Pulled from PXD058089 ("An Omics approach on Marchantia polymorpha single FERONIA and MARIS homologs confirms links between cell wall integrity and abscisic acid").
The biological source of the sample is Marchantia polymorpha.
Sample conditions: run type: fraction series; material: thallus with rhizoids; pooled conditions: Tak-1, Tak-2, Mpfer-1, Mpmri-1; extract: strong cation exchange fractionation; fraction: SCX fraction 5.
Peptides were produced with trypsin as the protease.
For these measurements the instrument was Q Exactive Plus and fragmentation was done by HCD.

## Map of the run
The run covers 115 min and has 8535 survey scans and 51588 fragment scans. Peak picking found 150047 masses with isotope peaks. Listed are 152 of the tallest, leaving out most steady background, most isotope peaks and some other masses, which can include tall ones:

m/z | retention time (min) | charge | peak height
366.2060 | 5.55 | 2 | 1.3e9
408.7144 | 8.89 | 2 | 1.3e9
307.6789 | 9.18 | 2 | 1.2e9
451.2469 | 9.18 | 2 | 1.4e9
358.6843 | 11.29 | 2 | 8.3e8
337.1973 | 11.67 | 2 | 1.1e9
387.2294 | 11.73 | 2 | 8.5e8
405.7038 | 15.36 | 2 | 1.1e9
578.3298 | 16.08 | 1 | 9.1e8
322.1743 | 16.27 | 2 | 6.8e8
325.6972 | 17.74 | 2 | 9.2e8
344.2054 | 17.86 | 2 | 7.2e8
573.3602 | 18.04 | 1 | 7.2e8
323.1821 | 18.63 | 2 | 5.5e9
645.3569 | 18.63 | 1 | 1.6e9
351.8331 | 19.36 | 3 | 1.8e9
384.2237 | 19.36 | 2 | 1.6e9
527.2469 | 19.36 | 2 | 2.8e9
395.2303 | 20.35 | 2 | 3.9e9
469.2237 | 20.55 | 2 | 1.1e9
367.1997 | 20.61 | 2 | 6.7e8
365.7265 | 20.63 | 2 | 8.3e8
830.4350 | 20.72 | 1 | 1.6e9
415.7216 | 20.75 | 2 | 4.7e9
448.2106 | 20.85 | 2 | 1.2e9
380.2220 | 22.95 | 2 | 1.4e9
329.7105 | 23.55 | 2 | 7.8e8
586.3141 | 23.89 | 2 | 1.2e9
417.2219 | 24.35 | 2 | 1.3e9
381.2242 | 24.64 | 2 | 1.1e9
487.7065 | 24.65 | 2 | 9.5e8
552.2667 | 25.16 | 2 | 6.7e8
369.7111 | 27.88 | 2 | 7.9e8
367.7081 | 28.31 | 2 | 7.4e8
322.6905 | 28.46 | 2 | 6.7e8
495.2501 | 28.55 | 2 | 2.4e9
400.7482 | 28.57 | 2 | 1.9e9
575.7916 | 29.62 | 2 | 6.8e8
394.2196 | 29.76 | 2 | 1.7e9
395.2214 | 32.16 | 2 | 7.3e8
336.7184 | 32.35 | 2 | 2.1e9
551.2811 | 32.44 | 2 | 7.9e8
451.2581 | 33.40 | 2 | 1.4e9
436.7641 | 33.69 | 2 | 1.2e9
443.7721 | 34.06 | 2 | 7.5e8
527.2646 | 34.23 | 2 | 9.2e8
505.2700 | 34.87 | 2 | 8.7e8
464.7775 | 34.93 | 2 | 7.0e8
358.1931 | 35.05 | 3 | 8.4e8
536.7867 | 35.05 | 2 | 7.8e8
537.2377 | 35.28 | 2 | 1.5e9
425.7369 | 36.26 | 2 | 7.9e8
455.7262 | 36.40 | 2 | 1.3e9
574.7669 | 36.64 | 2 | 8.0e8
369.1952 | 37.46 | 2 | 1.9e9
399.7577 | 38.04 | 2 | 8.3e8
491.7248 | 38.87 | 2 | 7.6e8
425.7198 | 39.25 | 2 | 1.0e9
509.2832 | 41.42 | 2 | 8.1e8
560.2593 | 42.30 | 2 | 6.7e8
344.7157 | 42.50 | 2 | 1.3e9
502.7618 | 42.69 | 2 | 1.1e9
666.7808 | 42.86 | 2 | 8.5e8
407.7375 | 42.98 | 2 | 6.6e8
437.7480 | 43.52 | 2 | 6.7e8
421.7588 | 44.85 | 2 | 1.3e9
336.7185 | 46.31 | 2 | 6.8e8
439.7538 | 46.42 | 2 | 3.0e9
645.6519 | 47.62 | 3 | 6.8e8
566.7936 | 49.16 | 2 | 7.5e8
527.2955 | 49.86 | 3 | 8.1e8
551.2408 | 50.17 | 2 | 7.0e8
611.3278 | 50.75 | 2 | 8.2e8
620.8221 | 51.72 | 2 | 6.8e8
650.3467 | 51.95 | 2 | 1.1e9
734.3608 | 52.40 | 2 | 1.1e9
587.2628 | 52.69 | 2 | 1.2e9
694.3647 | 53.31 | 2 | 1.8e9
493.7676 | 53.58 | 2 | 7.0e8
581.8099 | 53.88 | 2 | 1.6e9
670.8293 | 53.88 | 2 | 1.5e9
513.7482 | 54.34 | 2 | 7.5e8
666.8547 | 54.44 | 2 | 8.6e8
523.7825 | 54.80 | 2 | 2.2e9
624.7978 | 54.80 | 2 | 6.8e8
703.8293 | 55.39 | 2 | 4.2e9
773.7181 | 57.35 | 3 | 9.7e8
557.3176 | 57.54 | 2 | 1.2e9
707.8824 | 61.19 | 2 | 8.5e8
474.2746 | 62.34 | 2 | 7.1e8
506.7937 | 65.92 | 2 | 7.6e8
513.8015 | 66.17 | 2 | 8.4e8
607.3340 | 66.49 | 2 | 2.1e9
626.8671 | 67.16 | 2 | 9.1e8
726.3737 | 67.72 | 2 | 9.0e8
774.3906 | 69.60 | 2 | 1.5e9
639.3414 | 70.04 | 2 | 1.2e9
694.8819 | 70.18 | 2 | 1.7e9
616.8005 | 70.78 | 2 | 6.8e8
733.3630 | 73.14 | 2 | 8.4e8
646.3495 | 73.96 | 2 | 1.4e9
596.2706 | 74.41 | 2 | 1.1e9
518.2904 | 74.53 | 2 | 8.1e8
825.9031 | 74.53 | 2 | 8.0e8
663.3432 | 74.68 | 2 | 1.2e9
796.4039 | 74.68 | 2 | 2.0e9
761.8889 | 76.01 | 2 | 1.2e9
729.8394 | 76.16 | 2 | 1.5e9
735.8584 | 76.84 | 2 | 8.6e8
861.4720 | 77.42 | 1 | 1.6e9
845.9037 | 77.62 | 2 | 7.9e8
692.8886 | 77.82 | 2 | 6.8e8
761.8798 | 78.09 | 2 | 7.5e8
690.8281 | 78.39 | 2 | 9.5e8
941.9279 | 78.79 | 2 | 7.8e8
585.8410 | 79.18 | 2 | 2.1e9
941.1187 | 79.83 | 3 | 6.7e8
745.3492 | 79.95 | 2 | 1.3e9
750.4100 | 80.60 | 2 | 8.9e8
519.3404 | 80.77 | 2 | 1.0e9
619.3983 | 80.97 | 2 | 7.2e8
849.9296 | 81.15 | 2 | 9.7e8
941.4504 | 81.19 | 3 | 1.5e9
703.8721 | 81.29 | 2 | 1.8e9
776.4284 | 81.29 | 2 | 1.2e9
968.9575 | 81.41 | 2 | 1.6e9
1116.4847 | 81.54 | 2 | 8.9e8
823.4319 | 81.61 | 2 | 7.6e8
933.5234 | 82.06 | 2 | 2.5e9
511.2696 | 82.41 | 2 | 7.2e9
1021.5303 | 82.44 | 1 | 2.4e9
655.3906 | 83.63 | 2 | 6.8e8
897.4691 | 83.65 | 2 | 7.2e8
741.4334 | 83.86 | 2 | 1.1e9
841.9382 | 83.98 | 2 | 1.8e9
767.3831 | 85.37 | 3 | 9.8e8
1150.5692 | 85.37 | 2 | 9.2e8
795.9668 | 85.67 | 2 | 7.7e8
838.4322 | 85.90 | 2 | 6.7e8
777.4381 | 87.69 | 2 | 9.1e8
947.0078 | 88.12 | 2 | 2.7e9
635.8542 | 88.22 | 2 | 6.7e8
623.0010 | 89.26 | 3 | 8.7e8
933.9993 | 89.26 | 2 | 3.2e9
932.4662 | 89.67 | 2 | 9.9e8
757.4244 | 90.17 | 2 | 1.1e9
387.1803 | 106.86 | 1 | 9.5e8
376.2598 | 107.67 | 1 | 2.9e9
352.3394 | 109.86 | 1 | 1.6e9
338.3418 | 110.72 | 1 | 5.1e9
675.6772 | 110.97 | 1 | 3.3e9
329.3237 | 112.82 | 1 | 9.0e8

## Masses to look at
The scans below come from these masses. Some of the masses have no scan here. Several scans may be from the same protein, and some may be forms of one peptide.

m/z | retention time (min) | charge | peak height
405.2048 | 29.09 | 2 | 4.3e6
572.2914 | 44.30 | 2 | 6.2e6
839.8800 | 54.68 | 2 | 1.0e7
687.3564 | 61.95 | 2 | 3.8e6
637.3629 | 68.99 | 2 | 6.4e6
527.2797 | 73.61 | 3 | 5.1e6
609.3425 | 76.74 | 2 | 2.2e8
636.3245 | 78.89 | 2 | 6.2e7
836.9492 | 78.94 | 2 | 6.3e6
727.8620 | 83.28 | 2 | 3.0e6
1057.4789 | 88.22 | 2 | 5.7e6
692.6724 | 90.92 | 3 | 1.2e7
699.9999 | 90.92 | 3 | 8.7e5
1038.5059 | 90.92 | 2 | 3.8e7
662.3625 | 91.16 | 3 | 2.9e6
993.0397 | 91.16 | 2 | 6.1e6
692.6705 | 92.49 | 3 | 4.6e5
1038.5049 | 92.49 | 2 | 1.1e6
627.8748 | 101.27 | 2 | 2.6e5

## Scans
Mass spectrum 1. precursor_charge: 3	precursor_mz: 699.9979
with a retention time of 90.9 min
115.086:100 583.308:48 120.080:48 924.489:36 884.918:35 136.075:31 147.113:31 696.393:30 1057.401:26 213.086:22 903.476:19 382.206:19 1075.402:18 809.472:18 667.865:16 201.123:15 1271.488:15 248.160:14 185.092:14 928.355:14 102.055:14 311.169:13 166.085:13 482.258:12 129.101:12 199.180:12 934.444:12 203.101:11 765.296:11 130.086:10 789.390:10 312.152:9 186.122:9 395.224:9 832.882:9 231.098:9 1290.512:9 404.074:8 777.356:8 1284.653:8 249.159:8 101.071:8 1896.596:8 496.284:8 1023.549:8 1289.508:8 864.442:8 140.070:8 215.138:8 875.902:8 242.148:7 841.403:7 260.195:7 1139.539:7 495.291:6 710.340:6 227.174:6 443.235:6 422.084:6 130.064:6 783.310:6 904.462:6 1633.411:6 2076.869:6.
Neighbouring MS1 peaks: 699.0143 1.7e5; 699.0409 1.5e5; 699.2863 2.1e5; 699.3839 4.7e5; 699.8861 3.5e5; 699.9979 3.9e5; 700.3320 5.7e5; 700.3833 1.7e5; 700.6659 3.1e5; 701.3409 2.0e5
Annotation:
147.11  y1+ +K
248.16  y2+ +T
395.22  y3+ +F
482.26  y4+ +S
583.31  y5+ +T
696.39  y6+ +I
809.47  y7+ +L
924.49  y8+ +D
777.36  y13++
841.40  y14++ +Q
884.92  y15++ +S
934.44  y16++ +V
231.10  b2+ +ET
783.31  b7+
1075.40  b9+ +YE
1289.51  b11+ +VD
129.10  y1-H2O+
130.09  y1-NH3+
832.88  y14-NH3++
875.90  y15-H2O++
213.09  b2-H2O+
312.15  b3-H2O+
765.30  b7-H2O+
928.36  b8-H2O+
1057.40  b9-H2O+
1271.49  b11-H2O+
102.06  a1+
203.10  a2+
199.18  internal-LI-CO
201.12  internal-TV
215.14  internal-IT
227.17  internal-LI
101.07  Q immonium
120.08  F immonium
136.08  Y immonium
1290.51  b11+ isotope
Likeliest peptide: ETVSQTDYEVDLITSFTK, carrying a sodium ion in place of a proton (+21.982 Da) at an undetermined site (90%)
Protein: Plant heme peroxidase family profile domain-containing protein (AXG93_154s1120, A0A176VI51)

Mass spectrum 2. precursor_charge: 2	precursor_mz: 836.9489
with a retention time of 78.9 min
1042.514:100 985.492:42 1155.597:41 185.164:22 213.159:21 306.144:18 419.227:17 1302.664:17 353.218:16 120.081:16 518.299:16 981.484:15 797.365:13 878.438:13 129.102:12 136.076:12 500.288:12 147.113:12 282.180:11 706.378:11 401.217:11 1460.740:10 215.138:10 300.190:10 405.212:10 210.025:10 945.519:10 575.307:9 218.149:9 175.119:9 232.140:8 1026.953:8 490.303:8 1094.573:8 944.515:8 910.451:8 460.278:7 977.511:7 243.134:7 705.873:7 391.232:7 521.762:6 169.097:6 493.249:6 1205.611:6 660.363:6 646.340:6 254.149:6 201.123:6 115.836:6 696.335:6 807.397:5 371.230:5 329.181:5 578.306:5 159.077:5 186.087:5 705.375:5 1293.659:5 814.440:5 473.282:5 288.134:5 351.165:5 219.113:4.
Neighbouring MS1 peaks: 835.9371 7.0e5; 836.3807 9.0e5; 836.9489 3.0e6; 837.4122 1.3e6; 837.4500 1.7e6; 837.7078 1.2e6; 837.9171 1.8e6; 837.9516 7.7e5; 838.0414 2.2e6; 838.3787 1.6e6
Annotation:
147.11  y1+ +K
218.15  y2+ +A
460.28  y4+ +IE
575.31  y5+ +D
646.34  y6+ +A
985.49  y9+ +PNQ
493.25  y9++
1042.51  y10+ +G
521.76  y10++
1155.60  y11+ +L
578.31  y11++
1302.66  y12+ +F
1460.74  y14+ +SA
213.16  b2+ +VL
300.19  b3+ +S
371.23  b4+ +A
518.30  b5+ +F
129.10  y1-H2O+
201.12  y2-NH3+
329.18  y3-H2O+
282.18  b3-H2O+
353.22  b4-H2O+
500.29  b5-H2O+
185.16  a2+
490.30  a5+
159.08  internal-SA
215.14  internal-IE-CO
219.11  internal-AF
243.13  internal-IE
288.13  internal-SAF-H2O
306.14  internal-SAF
419.23  internal-LSAF
120.08  F immonium
Likeliest peptide: VLSAFLGPNQADIEAK (99%)
Protein: Plant heme peroxidase family profile domain-containing protein (AXG93_154s1120, A0A176VI51)

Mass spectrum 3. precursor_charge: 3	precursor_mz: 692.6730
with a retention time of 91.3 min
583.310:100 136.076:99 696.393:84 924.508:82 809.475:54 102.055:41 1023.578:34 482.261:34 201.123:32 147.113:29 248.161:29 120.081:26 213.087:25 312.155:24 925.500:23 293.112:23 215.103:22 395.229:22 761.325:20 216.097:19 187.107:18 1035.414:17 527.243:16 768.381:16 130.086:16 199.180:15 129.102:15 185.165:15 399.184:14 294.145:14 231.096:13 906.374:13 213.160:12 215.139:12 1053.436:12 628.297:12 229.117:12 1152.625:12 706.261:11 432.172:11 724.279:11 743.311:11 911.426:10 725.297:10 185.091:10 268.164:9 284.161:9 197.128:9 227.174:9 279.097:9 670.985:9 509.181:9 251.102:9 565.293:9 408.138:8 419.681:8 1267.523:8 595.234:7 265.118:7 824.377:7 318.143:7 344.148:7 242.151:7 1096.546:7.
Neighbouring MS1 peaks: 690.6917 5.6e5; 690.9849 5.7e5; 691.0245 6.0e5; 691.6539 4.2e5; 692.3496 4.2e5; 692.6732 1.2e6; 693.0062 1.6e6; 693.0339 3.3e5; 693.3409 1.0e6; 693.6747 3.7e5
Against scan 1, the neutral mass is about 21.97 Da lighter. Shared peaks include that scan's y1+, y2+, y3+, y4+, y5+, y6+, y7+ and y8+. Shifted by that mass: scan 1's b7+ to 761.33, b9+ to 1053.44, b11+ to 1267.52.
Annotation:
147.11  y1+ +K
248.16  y2+ +T
395.23  y3+ +F
482.26  y4+ +S
583.31  y5+ +T
696.39  y6+ +I
809.48  y7+ +L
924.51  y8+ +D
1023.58  y9+ +V
1152.63  y10+ +E
231.10  b2+ +ET
761.33  b7+
1053.44  b9+ +YE
1267.52  b11+ +VD
129.10  y1-H2O+
130.09  y1-NH3+
565.29  y5-H2O+
213.09  b2-H2O+
312.16  b3-H2O+
399.18  b4-H2O+
527.24  b5-H2O+
628.30  b6-H2O+
743.31  b7-H2O+
906.37  b8-H2O+
1035.41  b9-H2O+
102.06  a1+
187.11  internal-VS
197.13  internal-IT-H2O
199.18  internal-LI-CO
201.12  internal-TV
215.10  internal-VD
215.14  internal-IT
216.10  internal-SQ
227.17  internal-LI
229.12  internal-EV
251.10  internal-DY-CO
265.12  internal-YE-CO
279.10  internal-DY
293.11  internal-YE
344.15  internal-EVD
408.14  internal-DYE
432.17  internal-SQTD
120.08  F immonium
136.08  Y immonium
Likeliest peptide: ETVSQTDYEVDLITSFTK (99%)
Protein: Plant heme peroxidase family profile domain-containing protein (AXG93_154s1120, A0A176VI51)

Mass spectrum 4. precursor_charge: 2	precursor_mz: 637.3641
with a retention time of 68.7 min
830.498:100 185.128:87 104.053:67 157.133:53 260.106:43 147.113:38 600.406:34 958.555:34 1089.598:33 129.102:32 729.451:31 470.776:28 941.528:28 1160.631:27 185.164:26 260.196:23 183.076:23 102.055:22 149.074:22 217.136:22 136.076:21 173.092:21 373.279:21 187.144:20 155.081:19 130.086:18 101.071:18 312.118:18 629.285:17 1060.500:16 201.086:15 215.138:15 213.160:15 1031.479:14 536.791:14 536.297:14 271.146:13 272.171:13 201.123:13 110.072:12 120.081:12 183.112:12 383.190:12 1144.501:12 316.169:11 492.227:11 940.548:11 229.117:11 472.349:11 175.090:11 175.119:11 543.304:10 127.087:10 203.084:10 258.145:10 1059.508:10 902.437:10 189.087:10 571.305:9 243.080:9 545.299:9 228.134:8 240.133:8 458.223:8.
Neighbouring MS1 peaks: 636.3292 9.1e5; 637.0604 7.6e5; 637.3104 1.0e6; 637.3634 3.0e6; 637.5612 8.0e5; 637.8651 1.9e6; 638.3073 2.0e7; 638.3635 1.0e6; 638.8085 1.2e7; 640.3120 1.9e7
Annotation:
147.11  y1+ +K
260.20  y2+ +L
373.28  y3+ +I
472.35  y4+ +V
600.41  y6+ +GA
729.45  y7+ +E
830.50  y8+ +T
958.56  y9+ +Q
1089.60  y10+ +M
545.30  y10++
1160.63  y11+ +A
185.13  b2+ +IA
316.17  b3+ +M
129.10  y1-H2O+
130.09  y1-NH3+
940.55  y9-H2O+
941.53  y9-NH3+
470.78  y9-H2O++
536.30  y10-H2O++
536.79  y10-NH3++
157.13  a2+
175.09  internal-AM-CO
185.16  internal-VI-CO
203.08  internal-AM
213.16  internal-VI
228.13  internal-GAV
260.11  internal-MQ
101.07  Q immonium
102.06  E immonium
104.05  M immonium
Likeliest peptide: IAMQTEGAVILK (99%)
Protein: VOC domain-containing protein (AXG93_1409s1000, A0A176WJK1)

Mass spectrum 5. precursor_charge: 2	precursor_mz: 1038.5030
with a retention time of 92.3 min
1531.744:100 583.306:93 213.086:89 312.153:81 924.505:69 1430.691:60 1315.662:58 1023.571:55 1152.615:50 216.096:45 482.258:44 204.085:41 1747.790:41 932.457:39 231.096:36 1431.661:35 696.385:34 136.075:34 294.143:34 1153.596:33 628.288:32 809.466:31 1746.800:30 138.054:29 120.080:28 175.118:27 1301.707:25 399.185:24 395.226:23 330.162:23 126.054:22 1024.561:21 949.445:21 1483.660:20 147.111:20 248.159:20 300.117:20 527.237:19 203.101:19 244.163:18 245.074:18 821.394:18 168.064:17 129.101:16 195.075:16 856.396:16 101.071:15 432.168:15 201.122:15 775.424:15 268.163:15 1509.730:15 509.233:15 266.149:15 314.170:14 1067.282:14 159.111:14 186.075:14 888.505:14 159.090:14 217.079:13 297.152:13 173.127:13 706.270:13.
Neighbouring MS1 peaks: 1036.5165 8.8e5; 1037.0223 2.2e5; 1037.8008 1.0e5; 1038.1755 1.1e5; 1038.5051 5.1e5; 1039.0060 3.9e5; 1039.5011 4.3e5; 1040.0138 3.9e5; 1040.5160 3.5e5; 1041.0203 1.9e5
Same neutral mass as scan 3, at another charge. Recurring here: scan 3's y3+, y4+, y5+, y6+, y7+, y8+, y9+ and y10+.
Annotation:
147.11  y1+ +K
248.16  y2+ +T
395.23  y3+ +F
482.26  y4+ +S
583.31  y5+ +T
696.39  y6+ +I
809.47  y7+ +L
924.51  y8+ +D
1023.57  y9+ +V
1152.62  y10+ +E
1315.66  y11+ +Y
1430.69  y12+ +D
1531.74  y13+ +T
1746.80  y15+ +SQ
231.10  b2+ +ET
330.16  b3+ +V
129.10  y1-H2O+
821.39  y14-H2O++
213.09  b2-H2O+
312.15  b3-H2O+
399.19  b4-H2O+
527.24  b5-H2O+
628.29  b6-H2O+
203.10  a2+
173.13  internal-TV-CO
201.12  internal-TV
216.10  internal-SQ
217.08  internal-TD
432.17  internal-SQTD
101.07  Q immonium
120.08  F immonium
136.08  Y immonium
1747.79  y15+ isotope
Likeliest peptide: ETVSQTDYEVDLITSFTK (99%)
Protein: Plant heme peroxidase family profile domain-containing protein (AXG93_154s1120, A0A176VI51)

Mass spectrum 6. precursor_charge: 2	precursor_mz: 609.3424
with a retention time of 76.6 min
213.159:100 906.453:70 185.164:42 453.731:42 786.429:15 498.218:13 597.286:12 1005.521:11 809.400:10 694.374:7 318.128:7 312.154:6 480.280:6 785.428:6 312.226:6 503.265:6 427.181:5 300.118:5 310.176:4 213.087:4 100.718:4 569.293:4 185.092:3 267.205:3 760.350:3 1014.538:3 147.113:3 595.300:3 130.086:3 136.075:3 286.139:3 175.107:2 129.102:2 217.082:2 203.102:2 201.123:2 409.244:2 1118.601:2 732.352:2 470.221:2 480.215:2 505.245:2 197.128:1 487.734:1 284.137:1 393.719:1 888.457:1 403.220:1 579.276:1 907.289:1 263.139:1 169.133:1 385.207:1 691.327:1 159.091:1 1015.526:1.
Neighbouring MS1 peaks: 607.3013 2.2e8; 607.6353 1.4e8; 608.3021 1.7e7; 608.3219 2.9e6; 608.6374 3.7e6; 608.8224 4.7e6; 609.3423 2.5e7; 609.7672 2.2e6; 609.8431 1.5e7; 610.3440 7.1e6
Annotation:
147.11  y1+ +K
310.18  y2+ +Y
409.24  y3+ +V
480.28  y4+ +A
694.37  y6+ +VD
809.40  y7+ +D
906.45  y8+ +P
453.73  y8++
1005.52  y9+ +V
503.27  y9++
1118.60  y10+ +L
213.16  b2+ +VL
312.23  b3+ +V
129.10  y1-H2O+
130.09  y1-NH3+
185.16  a2+
169.13  internal-VP-CO
185.09  internal-PD-CO
197.13  internal-VP
213.09  internal-PD
263.14  internal-VY
286.14  internal-VDA
312.15  internal-VPD
385.21  internal-VDAV
427.18  internal-PDVD
498.22  internal-PDVDA
597.29  internal-PDVDAV
136.08  Y immonium
Likeliest peptide: VLVPDVDAVYK (99%)
Protein: VOC domain-containing protein (AXG93_1409s1000, A0A176WJK1)

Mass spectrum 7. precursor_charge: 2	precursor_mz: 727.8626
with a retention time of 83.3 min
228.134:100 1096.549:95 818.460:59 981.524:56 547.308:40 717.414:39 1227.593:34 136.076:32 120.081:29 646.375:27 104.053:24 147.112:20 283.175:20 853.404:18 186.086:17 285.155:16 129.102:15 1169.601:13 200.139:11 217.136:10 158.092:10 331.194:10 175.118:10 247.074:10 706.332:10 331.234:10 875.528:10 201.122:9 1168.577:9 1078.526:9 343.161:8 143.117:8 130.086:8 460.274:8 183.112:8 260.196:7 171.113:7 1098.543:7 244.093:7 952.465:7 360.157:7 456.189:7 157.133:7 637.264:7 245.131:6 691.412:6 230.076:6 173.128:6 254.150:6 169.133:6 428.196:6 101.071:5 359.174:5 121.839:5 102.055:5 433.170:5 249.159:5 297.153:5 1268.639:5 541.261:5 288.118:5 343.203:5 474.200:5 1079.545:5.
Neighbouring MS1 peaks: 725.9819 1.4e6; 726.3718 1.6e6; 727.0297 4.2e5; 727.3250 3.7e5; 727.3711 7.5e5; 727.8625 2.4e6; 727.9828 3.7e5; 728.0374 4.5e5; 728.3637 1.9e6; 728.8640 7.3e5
Annotation:
147.11  y1+ +K
260.20  y2+ +L
331.23  y3+ +A
460.27  y4+ +E
547.31  y5+ +S
646.38  y6+ +V
717.41  y7+ +A
818.46  y8+ +T
981.52  y9+ +Y
1096.55  y10+ +D
1227.59  y11+ +M
228.13  b3+ +GGL
359.17  b4+ +M
474.20  b5+ +D
637.26  b6+ +Y
129.10  y1-H2O+
130.09  y1-NH3+
456.19  b5-H2O+
200.14  a3+
143.12  internal-GL-CO
171.11  internal-GL
217.14  internal-LM-CO
245.13  internal-LM
247.07  internal-MD
288.12  internal-SEA
360.16  internal-LMD
102.06  E immonium
104.05  M immonium
136.08  Y immonium
Likeliest peptide: GGLMDYTAVSEALK (99%)
Protein: D-isomer specific 2-hydroxyacid dehydrogenase NAD-binding domain-containing protein (MARPO_0015s0127, A0A2R6XGY6)

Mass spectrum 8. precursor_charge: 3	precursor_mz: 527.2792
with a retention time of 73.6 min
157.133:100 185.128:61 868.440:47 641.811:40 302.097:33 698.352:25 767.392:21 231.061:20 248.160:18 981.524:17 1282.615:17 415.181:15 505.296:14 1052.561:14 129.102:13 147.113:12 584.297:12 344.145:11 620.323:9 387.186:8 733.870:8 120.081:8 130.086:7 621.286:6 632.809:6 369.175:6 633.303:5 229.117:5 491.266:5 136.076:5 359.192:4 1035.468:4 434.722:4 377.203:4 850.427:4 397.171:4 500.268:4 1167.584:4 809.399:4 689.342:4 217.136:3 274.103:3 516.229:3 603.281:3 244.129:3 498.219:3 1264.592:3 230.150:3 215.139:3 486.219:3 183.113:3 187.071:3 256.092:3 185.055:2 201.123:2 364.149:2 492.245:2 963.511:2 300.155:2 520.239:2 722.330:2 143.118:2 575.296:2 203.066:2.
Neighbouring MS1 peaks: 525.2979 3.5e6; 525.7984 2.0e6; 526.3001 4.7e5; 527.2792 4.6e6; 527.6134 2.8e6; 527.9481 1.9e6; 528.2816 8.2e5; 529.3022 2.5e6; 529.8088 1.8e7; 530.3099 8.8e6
Annotation:
147.11  y1+ +K
248.16  y2+ +T
377.20  y3+ +E
505.30  y4+ +K
620.32  y5+ +D
767.39  y6+ +F
868.44  y7+ +T
434.72  y7++
981.52  y8+ +L
491.27  y8++
1052.56  y9+ +A
1167.58  y10+ +D
584.30  y10++
1282.62  y11+ +N[Deamidated]
641.81  y11++
698.35  y12++ +L
733.87  y13++ +A
185.13  b2+ +LA
129.10  y1-H2O+
130.09  y1-NH3+
230.15  y2-H2O+
359.19  y3-H2O+
850.43  y7-H2O+
963.51  y8-H2O+
575.30  y10-H2O++
632.81  y11-H2O++
633.30  y11-NH3++
689.34  y12-H2O++
157.13  a2+
187.07  internal-DA
201.12  internal-LN[Deamidated]-CO
203.07  internal-N[Deamidated]D-CO
215.14  internal-LT
229.12  internal-LN[Deamidated]
231.06  internal-N[Deamidated]D
244.13  internal-DK
300.16  internal-ALN[Deamidated]
302.10  internal-N[Deamidated]DA
344.15  internal-LN[Deamidated]D
364.15  internal-TFD
415.18  internal-ALN[Deamidated]D
492.25  internal-TFDK
520.24  internal-FDKE
120.08  F immonium
Likeliest peptide: LALN[Deamidated]DALTFDKETK (99%)
Protein: Plant heme peroxidase family profile domain-containing protein (AXG93_154s1120, A0A176VI51)

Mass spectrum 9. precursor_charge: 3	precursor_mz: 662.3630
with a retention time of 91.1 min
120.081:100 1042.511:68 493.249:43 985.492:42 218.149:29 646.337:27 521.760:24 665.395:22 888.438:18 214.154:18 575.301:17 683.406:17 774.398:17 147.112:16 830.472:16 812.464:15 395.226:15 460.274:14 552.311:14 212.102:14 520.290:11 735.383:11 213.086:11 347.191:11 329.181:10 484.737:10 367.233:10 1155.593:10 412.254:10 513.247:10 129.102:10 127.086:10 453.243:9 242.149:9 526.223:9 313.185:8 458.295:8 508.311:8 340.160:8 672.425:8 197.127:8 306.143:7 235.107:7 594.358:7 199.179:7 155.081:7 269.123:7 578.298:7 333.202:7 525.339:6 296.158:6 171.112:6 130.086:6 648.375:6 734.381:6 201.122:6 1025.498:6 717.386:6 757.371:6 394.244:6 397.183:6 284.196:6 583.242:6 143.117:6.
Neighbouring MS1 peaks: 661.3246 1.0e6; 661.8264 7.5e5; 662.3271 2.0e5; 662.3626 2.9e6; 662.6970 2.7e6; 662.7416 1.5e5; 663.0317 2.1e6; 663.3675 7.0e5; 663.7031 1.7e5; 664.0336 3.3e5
Compared with scan 2, the neutral mass is about 312.18 Da heavier. Shared peaks include that scan's y5+, y6+, y9+, y9++, y10+, y10++, y11+ and y11++. Shifted by that mass: that scan's b2+ to 525.34 (b5+ here), b4+ to 683.41 (b7+ here), b5+ to 830.47 (b8+ here).
Annotation:
147.11  y1+ +K
218.15  y2+ +A
347.19  y3+ +E
460.27  y4+ +I
575.30  y5+ +D
646.34  y6+ +A
774.40  y7+ +Q
888.44  y8+ +N
985.49  y9+ +P
493.25  y9++
1042.51  y10+ +G
521.76  y10++
1155.59  y11+ +L
578.30  y11++
242.15  b2+ +QI
313.19  b3+ +A
412.25  b4+ +V
525.34  b5+ +L
683.41  b7+ +SA
830.47  b8+ +F
129.10  y1-H2O+
130.09  y1-NH3+
201.12  y2-NH3+
329.18  y3-H2O+
757.37  y7-NH3+
484.74  y9-NH3++
513.25  y10-NH3++
296.16  b3-NH3+
394.24  b4-H2O+
395.23  b4-NH3+
508.31  b5-NH3+
594.36  b6-H2O+
665.40  b7-H2O+
812.46  b8-H2O+
214.15  a2+
127.09  internal-GP-CO
143.12  internal-AV-CO
155.08  internal-GP
171.11  internal-AV
212.10  internal-PN
269.12  internal-GPN
284.20  internal-IAV
306.14  internal-SAF
340.16  internal-PNQ
397.18  internal-GPNQ
526.22  internal-PNQAD
120.08  F immonium
Likeliest peptide: QIAVLSAFLGPNQADIEAK (99%)
Protein: Plant heme peroxidase family profile domain-containing protein (AXG93_154s1120, A0A176VI51)

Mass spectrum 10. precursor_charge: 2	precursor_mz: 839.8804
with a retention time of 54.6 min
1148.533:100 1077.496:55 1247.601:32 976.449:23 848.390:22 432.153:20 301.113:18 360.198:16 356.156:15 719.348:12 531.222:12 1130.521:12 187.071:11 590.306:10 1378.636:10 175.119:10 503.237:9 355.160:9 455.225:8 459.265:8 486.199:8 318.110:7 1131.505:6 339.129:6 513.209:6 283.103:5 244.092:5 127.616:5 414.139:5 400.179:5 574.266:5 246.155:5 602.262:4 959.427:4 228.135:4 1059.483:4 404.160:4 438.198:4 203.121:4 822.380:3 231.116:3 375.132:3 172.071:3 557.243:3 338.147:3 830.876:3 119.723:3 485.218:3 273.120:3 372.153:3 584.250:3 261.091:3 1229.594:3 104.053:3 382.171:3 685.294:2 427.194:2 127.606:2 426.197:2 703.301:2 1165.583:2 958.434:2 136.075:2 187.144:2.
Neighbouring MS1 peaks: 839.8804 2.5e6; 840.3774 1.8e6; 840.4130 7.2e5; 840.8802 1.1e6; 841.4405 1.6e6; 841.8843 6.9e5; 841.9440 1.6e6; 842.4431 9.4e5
Annotation:
175.12  y1+ +R
246.16  y2+ +A
360.20  y3+ +N
459.27  y4+ +V
590.31  y5+ +M
719.35  y6+ +E
848.39  y7+ +E
976.45  y8+ +Q
1077.50  y9+ +T
1148.53  y10+ +A
1247.60  y11+ +V
1378.64  y12+ +M
172.07  b3+ +GGG
301.11  b4+ +E
432.15  b5+ +M
531.22  b6+ +V
602.26  b7+ +A
703.30  b8+ +T
958.43  y8-H2O+
959.43  y8-NH3+
1059.48  y9-H2O+
1130.52  y10-H2O+
1131.51  y10-NH3+
1229.59  y11-H2O+
283.10  b4-H2O+
414.14  b5-H2O+
513.21  b6-H2O+
584.25  b7-H2O+
685.29  b8-H2O+
273.12  a4+
404.16  a5+
574.27  a7+
830.88  p-H2O++
187.07  internal-GE
203.12  internal-MV-CO
231.12  internal-MV
244.09  internal-GGE
261.09  internal-EM
318.11  internal-GEM
375.13  internal-GGEM
104.05  M immonium
Likeliest peptide: GGGEMVATQEEMVNAR (99%)
Protein: NADH dehydrogenase [ubiquinone] 1 beta subcomplex subunit 7 (AXG93_4908s1070, A0A176WAA1)

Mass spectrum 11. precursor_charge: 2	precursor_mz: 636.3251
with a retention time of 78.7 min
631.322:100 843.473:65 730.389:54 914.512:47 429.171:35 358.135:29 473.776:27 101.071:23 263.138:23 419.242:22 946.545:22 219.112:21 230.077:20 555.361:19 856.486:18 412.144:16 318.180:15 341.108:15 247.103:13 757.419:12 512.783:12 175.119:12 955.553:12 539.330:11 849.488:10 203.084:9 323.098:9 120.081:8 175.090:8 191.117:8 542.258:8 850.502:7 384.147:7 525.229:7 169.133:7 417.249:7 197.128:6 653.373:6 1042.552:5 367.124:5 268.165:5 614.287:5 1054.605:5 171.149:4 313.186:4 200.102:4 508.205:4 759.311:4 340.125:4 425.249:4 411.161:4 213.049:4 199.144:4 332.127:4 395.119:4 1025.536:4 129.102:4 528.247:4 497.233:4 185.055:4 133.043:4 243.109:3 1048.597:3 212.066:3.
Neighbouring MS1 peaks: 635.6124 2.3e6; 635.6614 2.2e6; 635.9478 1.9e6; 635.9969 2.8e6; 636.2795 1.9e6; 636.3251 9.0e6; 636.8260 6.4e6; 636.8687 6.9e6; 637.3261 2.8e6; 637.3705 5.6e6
Annotation:
175.12  y1+ +R
419.24  y3+ +LM
631.32  y5+ +PD
730.39  y6+ +V
843.47  y7+ +L
914.51  y8+ +A
230.08  b2+ +DN
358.14  b3+ +Q
429.17  b4+ +A
542.26  b5+ +L
1025.54  y9-NH3+
512.78  y9-H2O++
212.07  b2-H2O+
213.05  b2-NH3+
340.13  b3-H2O+
341.11  b3-NH3+
411.16  b4-H2O+
412.14  b4-NH3+
525.23  b5-NH3+
169.13  internal-VP-CO
197.13  internal-VP
200.10  internal-QA
243.11  internal-NQ
313.19  internal-QAL
101.07  Q immonium
Likeliest peptide: DNQALVPDLMR (99%)
Protein: Plant heme peroxidase family profile domain-containing protein (AXG93_154s1120, A0A176VI51)
Probable co-eluting peptide: AFVVVSDPIVAR [z=2] - b2+ 219.11, b3+ 318.18, b4+ 417.25, y5+ 555.36, y7+ 757.42, y8+ 856.49, y9+ 955.55

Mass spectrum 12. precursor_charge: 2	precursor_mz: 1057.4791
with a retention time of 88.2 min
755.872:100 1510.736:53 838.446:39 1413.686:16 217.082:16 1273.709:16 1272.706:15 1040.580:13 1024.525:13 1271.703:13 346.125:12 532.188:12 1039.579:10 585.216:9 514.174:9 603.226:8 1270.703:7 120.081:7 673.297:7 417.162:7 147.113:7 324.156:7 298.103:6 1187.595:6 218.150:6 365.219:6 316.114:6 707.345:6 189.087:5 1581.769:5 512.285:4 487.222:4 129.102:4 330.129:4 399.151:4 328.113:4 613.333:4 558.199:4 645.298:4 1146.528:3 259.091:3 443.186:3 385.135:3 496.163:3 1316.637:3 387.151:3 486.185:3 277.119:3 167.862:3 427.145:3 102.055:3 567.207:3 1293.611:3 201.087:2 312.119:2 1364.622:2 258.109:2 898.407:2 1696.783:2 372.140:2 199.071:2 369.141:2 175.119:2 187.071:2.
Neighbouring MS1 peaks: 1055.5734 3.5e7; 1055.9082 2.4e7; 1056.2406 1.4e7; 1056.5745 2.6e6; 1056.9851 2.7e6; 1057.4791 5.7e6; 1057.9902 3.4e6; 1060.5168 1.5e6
Annotation:
147.11  y1+ +K
218.15  y2+ +A
365.22  y3+ +F
512.29  y4+ +F
613.33  y5+ +T
838.45  y7+ +PQ
1024.53  y8+ +W
1187.60  y9+ +Y
1316.64  y10+ +E
1413.69  y11+ +P
707.35  y11++
1510.74  y12+ +P
755.87  y12++
1581.77  y13+ +A
217.08  b2+ +SE
346.13  b3+ +E
417.16  b4+ +A
532.19  b5+ +D
603.23  b6+ +A
129.10  y1-H2O+
199.07  b2-H2O+
328.11  b3-H2O+
399.15  b4-H2O+
514.17  b5-H2O+
585.22  b6-H2O+
189.09  a2+
187.07  internal-AD
201.09  internal-EA
258.11  internal-ADA
259.09  internal-EE
298.10  internal-EAD-H2O
312.12  internal-EEA-H2O
316.11  internal-EAD
324.16  internal-PPE
330.13  internal-EEA
387.15  internal-EADA
487.22  internal-PPEY
673.30  internal-PPEYW
102.06  E immonium
120.08  F immonium
Likeliest peptide: SEEADAPPEYWPQTFFAK with an M+1 precursor (99%)
Protein: DUF676 domain-containing protein (AXG93_1217s1260, A0A176VSU3)

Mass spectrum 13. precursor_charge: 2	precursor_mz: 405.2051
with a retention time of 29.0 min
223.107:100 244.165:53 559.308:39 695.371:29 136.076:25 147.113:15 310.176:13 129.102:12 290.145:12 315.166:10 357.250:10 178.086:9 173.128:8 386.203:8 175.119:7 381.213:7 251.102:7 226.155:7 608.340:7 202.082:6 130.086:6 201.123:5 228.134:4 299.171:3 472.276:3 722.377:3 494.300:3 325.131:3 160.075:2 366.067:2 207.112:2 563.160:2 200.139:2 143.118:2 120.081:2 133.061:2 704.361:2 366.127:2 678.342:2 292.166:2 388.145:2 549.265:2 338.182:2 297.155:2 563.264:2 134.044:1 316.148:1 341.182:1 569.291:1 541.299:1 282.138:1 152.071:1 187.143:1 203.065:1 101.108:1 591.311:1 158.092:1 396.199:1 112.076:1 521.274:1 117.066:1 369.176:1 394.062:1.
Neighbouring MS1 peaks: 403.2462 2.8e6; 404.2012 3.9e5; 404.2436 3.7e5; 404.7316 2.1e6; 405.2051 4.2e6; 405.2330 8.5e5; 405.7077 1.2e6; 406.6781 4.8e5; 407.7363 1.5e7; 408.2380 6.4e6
Annotation:
147.11  y1+ +K
244.17  y2+ +P
357.25  y3+ +L
472.28  y4+ +D
559.31  y5+ +S
722.38  y6+ +Y
251.10  b2+ +SY
129.10  y1-H2O+
130.09  y1-NH3+
226.16  y2-H2O+
541.30  y5-H2O+
704.36  y6-H2O+
223.11  a2+
396.20  p-H2O++
203.07  internal-SD
316.15  internal-SDL
366.13  internal-YSD
101.11  K immonium
136.08  Y immonium
Likeliest peptide: SYSDLPK (99%)
Protein: DUF676 domain-containing protein (AXG93_1217s1260, A0A176VSU3)
Probable co-eluting peptide: ISNLAYK [z=2] - b2+ 201.12, y2+ 310.18, b3+ 315.17, y3+ 381.21, y4+ 494.30, y5+ 608.34, y6+ 695.37

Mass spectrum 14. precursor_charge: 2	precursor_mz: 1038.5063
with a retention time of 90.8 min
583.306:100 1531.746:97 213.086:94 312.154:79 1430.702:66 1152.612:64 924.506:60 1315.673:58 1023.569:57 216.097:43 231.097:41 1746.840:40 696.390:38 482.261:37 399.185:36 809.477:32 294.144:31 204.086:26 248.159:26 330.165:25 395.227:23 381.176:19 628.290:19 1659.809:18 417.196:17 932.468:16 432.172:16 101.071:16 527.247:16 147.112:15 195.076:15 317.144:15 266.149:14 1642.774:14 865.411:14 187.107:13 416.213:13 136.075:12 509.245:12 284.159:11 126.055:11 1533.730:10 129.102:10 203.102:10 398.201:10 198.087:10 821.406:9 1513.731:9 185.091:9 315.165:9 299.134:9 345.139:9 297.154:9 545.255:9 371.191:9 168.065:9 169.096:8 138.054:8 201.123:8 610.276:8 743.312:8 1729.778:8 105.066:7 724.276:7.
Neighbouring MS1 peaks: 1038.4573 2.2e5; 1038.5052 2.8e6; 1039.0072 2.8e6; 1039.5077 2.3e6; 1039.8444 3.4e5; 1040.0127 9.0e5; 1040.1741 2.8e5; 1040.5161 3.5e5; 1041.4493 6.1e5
Same neutral mass as scan 3, in a different charge state. Shared peaks include scan 3's y3+, y4+, y5+, y6+, y7+, y8+, y9+ and y10+.
Annotation:
147.11  y1+ +K
248.16  y2+ +T
395.23  y3+ +F
482.26  y4+ +S
583.31  y5+ +T
696.39  y6+ +I
809.48  y7+ +L
924.51  y8+ +D
1023.57  y9+ +V
1152.61  y10+ +E
1315.67  y11+ +Y
1430.70  y12+ +D
1531.75  y13+ +T
1659.81  y14+ +Q
1746.84  y15+ +S
231.10  b2+ +ET
330.17  b3+ +V
417.20  b4+ +S
545.26  b5+ +Q
129.10  y1-H2O+
1513.73  y13-H2O+
1642.77  y14-NH3+
821.41  y14-H2O++
865.41  y15-NH3++
213.09  b2-H2O+
312.15  b3-H2O+
399.19  b4-H2O+
527.25  b5-H2O+
628.29  b6-H2O+
743.31  b7-H2O+
203.10  a2+
169.10  internal-VS-H2O
187.11  internal-VS
198.09  internal-SQ-H2O
201.12  internal-TV
216.10  internal-SQ
297.15  internal-VSQ-H2O
299.13  internal-SQT-H2O
315.17  internal-VSQ
317.14  internal-SQT
345.14  internal-QTD
416.21  internal-TVSQ
432.17  internal-SQTD
101.07  Q immonium
136.08  Y immonium
Likeliest peptide: ETVSQTDYEVDLITSFTK (99%)
Protein: Plant heme peroxidase family profile domain-containing protein (AXG93_154s1120, A0A176VI51)

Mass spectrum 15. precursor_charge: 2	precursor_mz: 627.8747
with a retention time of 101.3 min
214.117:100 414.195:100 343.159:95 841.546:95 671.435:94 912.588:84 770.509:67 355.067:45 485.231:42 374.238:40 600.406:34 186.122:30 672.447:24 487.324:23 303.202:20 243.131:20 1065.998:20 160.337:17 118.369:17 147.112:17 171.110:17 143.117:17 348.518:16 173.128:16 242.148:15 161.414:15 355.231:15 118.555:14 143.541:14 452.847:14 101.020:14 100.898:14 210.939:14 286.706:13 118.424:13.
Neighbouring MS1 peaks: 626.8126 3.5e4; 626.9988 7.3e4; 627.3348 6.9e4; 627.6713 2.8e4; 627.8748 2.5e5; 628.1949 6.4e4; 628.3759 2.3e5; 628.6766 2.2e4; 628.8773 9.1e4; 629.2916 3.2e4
Annotation:
147.11  y1+ +K
303.20  y3+ +GV
374.24  y4+ +A
487.32  y5+ +L
600.41  y6+ +L
671.44  y7+ +A
770.51  y8+ +V
841.55  y9+ +A
912.59  y10+ +A
214.12  b2+ +[Carbamyl]-GL
343.16  b3+ +E
414.20  b4+ +A
485.23  b5+ +A
186.12  a2+
143.12  internal-AV-CO
171.11  internal-AV
242.15  internal-AAV
243.13  internal-LE
355.23  internal-AVAL
Likeliest peptide: [Carbamyl]-GLEAAVALLAGVK (90%)
Protein: Plant heme peroxidase family profile domain-containing protein (AXG93_154s1120, A0A176VI51)

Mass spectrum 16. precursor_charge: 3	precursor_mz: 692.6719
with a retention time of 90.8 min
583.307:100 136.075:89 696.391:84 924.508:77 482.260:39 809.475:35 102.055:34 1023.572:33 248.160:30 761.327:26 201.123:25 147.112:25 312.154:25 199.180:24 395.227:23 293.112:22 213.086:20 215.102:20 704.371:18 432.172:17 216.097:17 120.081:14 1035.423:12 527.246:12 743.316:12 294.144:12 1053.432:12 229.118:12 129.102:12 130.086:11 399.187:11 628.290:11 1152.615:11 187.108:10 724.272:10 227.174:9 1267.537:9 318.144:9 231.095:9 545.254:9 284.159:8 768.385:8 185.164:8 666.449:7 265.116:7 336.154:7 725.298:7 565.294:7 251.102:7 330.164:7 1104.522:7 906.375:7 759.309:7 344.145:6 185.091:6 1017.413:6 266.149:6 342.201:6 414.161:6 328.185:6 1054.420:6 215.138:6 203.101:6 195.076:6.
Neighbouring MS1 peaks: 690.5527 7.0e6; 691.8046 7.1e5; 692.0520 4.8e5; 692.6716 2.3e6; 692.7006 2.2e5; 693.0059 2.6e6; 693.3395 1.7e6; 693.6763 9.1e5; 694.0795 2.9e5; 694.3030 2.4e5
The same neutral mass as scan 5, in a different charge state. The peaks in common include that scan's y3+, y4+, y5+, y6+, y7+, y8+, y9+ and y10+.
Annotation:
147.11  y1+ +K
248.16  y2+ +T
395.23  y3+ +F
482.26  y4+ +S
583.31  y5+ +T
696.39  y6+ +I
809.48  y7+ +L
924.51  y8+ +D
1023.57  y9+ +V
1152.62  y10+ +E
231.10  b2+ +ET
330.16  b3+ +V
545.25  b5+ +SQ
761.33  b7+ +TD
1053.43  b9+ +YE
1267.54  b11+ +VD
129.10  y1-H2O+
130.09  y1-NH3+
565.29  y5-H2O+
213.09  b2-H2O+
312.15  b3-H2O+
399.19  b4-H2O+
527.25  b5-H2O+
628.29  b6-H2O+
743.32  b7-H2O+
906.38  b8-H2O+
1035.42  b9-H2O+
102.06  a1+
203.10  a2+
187.11  internal-VS
199.18  internal-LI-CO
201.12  internal-TV
215.10  internal-VD
215.14  internal-IT
216.10  internal-SQ
227.17  internal-LI
229.12  internal-EV
265.12  internal-YE-CO
293.11  internal-YE
318.14  internal-TSF-H2O
328.19  internal-VDL
336.15  internal-TSF
342.20  internal-DLI
344.15  internal-EVD
432.17  internal-SQTD
120.08  F immonium
136.08  Y immonium
Likeliest peptide: ETVSQTDYEVDLITSFTK (99%)
Protein: Plant heme peroxidase family profile domain-containing protein (AXG93_154s1120, A0A176VI51)

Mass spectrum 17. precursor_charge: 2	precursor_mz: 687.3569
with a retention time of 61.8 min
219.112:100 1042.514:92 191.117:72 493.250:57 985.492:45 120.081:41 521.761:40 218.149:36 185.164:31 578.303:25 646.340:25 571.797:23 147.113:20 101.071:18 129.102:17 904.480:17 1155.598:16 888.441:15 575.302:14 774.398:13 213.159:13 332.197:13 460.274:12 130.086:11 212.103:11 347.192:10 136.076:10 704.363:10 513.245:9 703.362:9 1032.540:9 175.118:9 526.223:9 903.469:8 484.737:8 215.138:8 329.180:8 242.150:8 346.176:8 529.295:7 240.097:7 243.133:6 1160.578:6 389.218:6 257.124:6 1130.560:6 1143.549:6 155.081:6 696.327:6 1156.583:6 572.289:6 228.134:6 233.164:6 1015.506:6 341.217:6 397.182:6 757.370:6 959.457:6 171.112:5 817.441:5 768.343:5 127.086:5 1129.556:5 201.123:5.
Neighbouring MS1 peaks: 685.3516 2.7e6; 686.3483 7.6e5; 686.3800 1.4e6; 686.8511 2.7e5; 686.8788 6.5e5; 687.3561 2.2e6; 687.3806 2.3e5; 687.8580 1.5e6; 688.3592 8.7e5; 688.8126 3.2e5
Compared with scan 2, this peptide measures about 299.18 Da lighter. The peaks in common include that scan's y5+, y6+, y9+, y9++, y10+, y10++, y11+ and y11++. Shifted by that mass: that scan's b5+ to 219.11 (b2+ here).
Annotation:
147.11  y1+ +K
218.15  y2+ +A
347.19  y3+ +E
460.27  y4+ +I
575.30  y5+ +D
646.34  y6+ +A
774.40  y7+ +Q
888.44  y8+ +N
985.49  y9+ +P
493.25  y9++
1042.51  y10+ +G
521.76  y10++
1155.60  y11+ +L
578.30  y11++
219.11  b2+ +AF
332.20  b3+ +L
389.22  b4+ +G
129.10  y1-H2O+
130.09  y1-NH3+
201.12  y2-NH3+
329.18  y3-H2O+
757.37  y7-NH3+
484.74  y9-NH3++
513.25  y10-NH3++
191.12  a2+
127.09  internal-GP-CO
155.08  internal-GP
171.11  internal-LG
212.10  internal-PN
215.14  internal-IE-CO
243.13  internal-IE
397.18  internal-GPNQ
526.22  internal-PNQAD
101.07  Q immonium
120.08  F immonium
Likeliest peptide: AFLGPNQADIEAK (99%)
Protein: Plant heme peroxidase family profile domain-containing protein (AXG93_154s1120, A0A176VI51)

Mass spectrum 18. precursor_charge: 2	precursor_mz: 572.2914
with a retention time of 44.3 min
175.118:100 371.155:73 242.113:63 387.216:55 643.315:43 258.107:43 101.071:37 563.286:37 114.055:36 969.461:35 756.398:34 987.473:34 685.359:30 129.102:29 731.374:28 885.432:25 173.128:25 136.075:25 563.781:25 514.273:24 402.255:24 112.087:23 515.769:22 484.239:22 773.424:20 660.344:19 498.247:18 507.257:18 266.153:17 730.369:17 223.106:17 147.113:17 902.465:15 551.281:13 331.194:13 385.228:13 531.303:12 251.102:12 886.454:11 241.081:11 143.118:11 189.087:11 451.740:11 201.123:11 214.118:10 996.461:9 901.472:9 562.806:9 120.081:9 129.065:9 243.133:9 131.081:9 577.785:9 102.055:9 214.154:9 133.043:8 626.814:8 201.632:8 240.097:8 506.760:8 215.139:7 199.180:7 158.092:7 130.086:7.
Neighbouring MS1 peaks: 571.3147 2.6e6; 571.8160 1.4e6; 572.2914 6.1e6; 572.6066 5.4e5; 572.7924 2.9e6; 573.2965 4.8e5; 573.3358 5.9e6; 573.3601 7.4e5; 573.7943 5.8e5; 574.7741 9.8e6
Annotation:
175.12  y1+ +R
402.26  y3+ +AR
531.30  y4+ +E
266.15  y4++
660.34  y5+ +E
773.42  y6+ +L
387.22  y6++
902.47  y7+ +E
451.74  y7++
515.77  y8++ +Q
114.06  b1+ +[Acetyl]-A
242.11  b2+ +Q
371.16  b3+ +E
484.24  b4+ +L
969.46  b8+
158.09  y1-NH3+
385.23  y3-NH3+
514.27  y4-NH3+
643.32  y5-NH3+
756.40  y6-NH3+
506.76  y8-H2O++
507.26  y8-NH3++
214.12  a2+
563.29  p-H2O++
563.78  p-NH3++
215.14  internal-EL-CO
240.10  internal-QE-H2O
243.13  internal-EL
258.11  internal-QE
101.07  Q immonium
102.06  E immonium
112.09  R-NH3 immonium
Likeliest peptide: [Acetyl]-AQELEEARR (99%)
Protein: D-isomer specific 2-hydroxyacid dehydrogenase NAD-binding domain-containing protein (MARPO_0015s0127, A0A2R6XGY6)

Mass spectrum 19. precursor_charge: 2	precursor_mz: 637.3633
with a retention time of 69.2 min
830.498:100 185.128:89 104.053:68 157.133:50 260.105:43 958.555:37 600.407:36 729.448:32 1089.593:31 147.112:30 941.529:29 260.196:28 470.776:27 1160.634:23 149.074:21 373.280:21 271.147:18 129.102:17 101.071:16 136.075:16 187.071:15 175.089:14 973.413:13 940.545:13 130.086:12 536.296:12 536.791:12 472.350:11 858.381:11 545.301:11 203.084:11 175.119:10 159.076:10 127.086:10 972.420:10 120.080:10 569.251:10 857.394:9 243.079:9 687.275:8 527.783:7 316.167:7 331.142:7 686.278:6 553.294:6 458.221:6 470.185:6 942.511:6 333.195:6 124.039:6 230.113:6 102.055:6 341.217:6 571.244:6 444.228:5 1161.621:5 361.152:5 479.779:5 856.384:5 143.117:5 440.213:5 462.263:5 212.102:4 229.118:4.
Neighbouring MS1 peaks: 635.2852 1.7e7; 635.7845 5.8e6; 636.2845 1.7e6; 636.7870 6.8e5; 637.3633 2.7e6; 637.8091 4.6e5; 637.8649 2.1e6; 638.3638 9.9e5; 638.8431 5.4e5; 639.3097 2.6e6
Same precursor as scan 4. Recurring here: scan 4's y4+, y6+, y7+, y8+, y9+, y10+, y10++ and y11+.
Annotation:
147.11  y1+ +K
260.20  y2+ +L
373.28  y3+ +I
472.35  y4+ +V
600.41  y6+ +GA
729.45  y7+ +E
830.50  y8+ +T
958.56  y9+ +Q
479.78  y9++
1089.59  y10+ +M
545.30  y10++
1160.63  y11+ +A
185.13  b2+ +IA
316.17  b3+ +M
444.23  b4+ +Q
129.10  y1-H2O+
130.09  y1-NH3+
940.55  y9-H2O+
941.53  y9-NH3+
470.78  y9-H2O++
536.30  y10-H2O++
536.79  y10-NH3++
157.13  a2+
159.08  internal-EG-CO
175.09  internal-AM-CO
187.07  internal-EG
203.08  internal-AM
212.10  internal-QT-H2O
230.11  internal-QT
260.11  internal-MQ
331.14  internal-AMQ
341.22  internal-GAVI
361.15  internal-MQT
101.07  Q immonium
102.06  E immonium
104.05  M immonium
Likeliest peptide: IAMQTEGAVILK (99%)
Protein: VOC domain-containing protein (AXG93_1409s1000, A0A176WJK1)

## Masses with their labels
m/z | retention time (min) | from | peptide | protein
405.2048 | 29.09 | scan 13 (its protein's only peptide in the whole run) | SYSDLPK | DUF676 domain-containing protein (A0A176VSU3) (rests on one peptide)
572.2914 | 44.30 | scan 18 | [Acetyl]-AQELEEARR | D-isomer specific 2-hydroxyacid dehydrogenase NAD-binding domain-containing protein (A0A2R6XGY6)
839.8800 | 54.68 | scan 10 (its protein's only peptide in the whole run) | GGGEMVATQEEMVNAR | NADH dehydrogenase [ubiquinone] 1 beta subcomplex subunit 7 (A0A176WAA1) (rests on one peptide)
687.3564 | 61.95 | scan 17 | AFLGPNQADIEAK | Plant heme peroxidase family profile domain-containing protein (A0A176VI51)
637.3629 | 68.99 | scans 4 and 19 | IAMQTEGAVILK | VOC domain-containing protein (A0A176WJK1)
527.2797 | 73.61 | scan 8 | LALN[Deamidated]DALTFDKETK | Plant heme peroxidase family profile domain-containing protein (A0A176VI51)
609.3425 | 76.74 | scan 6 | VLVPDVDAVYK | VOC domain-containing protein (A0A176WJK1)
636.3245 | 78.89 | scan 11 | DNQALVPDLMR | Plant heme peroxidase family profile domain-containing protein (A0A176VI51)
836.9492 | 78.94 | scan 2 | VLSAFLGPNQADIEAK | Plant heme peroxidase family profile domain-containing protein (A0A176VI51)
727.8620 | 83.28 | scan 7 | GGLMDYTAVSEALK | D-isomer specific 2-hydroxyacid dehydrogenase NAD-binding domain-containing protein (A0A2R6XGY6)
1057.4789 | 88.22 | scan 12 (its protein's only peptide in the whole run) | SEEADAPPEYWPQTFFAK with an M+1 precursor | DUF676 domain-containing protein (A0A176VSU3) (rests on one peptide)
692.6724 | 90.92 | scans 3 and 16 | ETVSQTDYEVDLITSFTK | Plant heme peroxidase family profile domain-containing protein (A0A176VI51)
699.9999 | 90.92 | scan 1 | ETVSQTDYEVDLITSFTK with a sodium ion in place of a proton (+21.982 Da); the site is not settled | Plant heme peroxidase family profile domain-containing protein (A0A176VI51)
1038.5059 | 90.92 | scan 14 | ETVSQTDYEVDLITSFTK | Plant heme peroxidase family profile domain-containing protein (A0A176VI51)
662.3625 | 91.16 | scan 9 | QIAVLSAFLGPNQADIEAK | Plant heme peroxidase family profile domain-containing protein (A0A176VI51)
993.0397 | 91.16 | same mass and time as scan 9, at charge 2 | QIAVLSAFLGPNQADIEAK | Plant heme peroxidase family profile domain-containing protein (A0A176VI51)
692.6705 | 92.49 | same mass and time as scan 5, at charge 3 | ETVSQTDYEVDLITSFTK | Plant heme peroxidase family profile domain-containing protein (A0A176VI51)
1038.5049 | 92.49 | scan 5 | ETVSQTDYEVDLITSFTK | Plant heme peroxidase family profile domain-containing protein (A0A176VI51)
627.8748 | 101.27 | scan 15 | [Carbamyl]-GLEAAVALLAGVK | Plant heme peroxidase family profile domain-containing protein (A0A176VI51)

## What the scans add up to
- Scans 1, 2, 3, 5, 8, 9, 11, 14, 15, 16 and 17: 7 peptides of Plant heme peroxidase family profile domain-containing protein (AXG93_154s1120, A0A176VI51). These scans cover residues 113-137, 156-168, 271-289 and 308-325 of its 483 residues.
- Scans 4, 6 and 19: 2 peptides of VOC domain-containing protein (AXG93_1409s1000, A0A176WJK1). These scans cover residues 93-115 of its 145 residues.
- Scans 7 and 18: 2 peptides of D-isomer specific 2-hydroxyacid dehydrogenase NAD-binding domain-containing protein (MARPO_0015s0127, A0A2R6XGY6). These scans cover residues 2-10 and 277-290 of its 360 residues.
- Scans 12 and 13: 2 peptides of DUF676 domain-containing protein (AXG93_1217s1260, A0A176VSU3). These scans cover residues 51-68 and 195-201 of its 316 residues.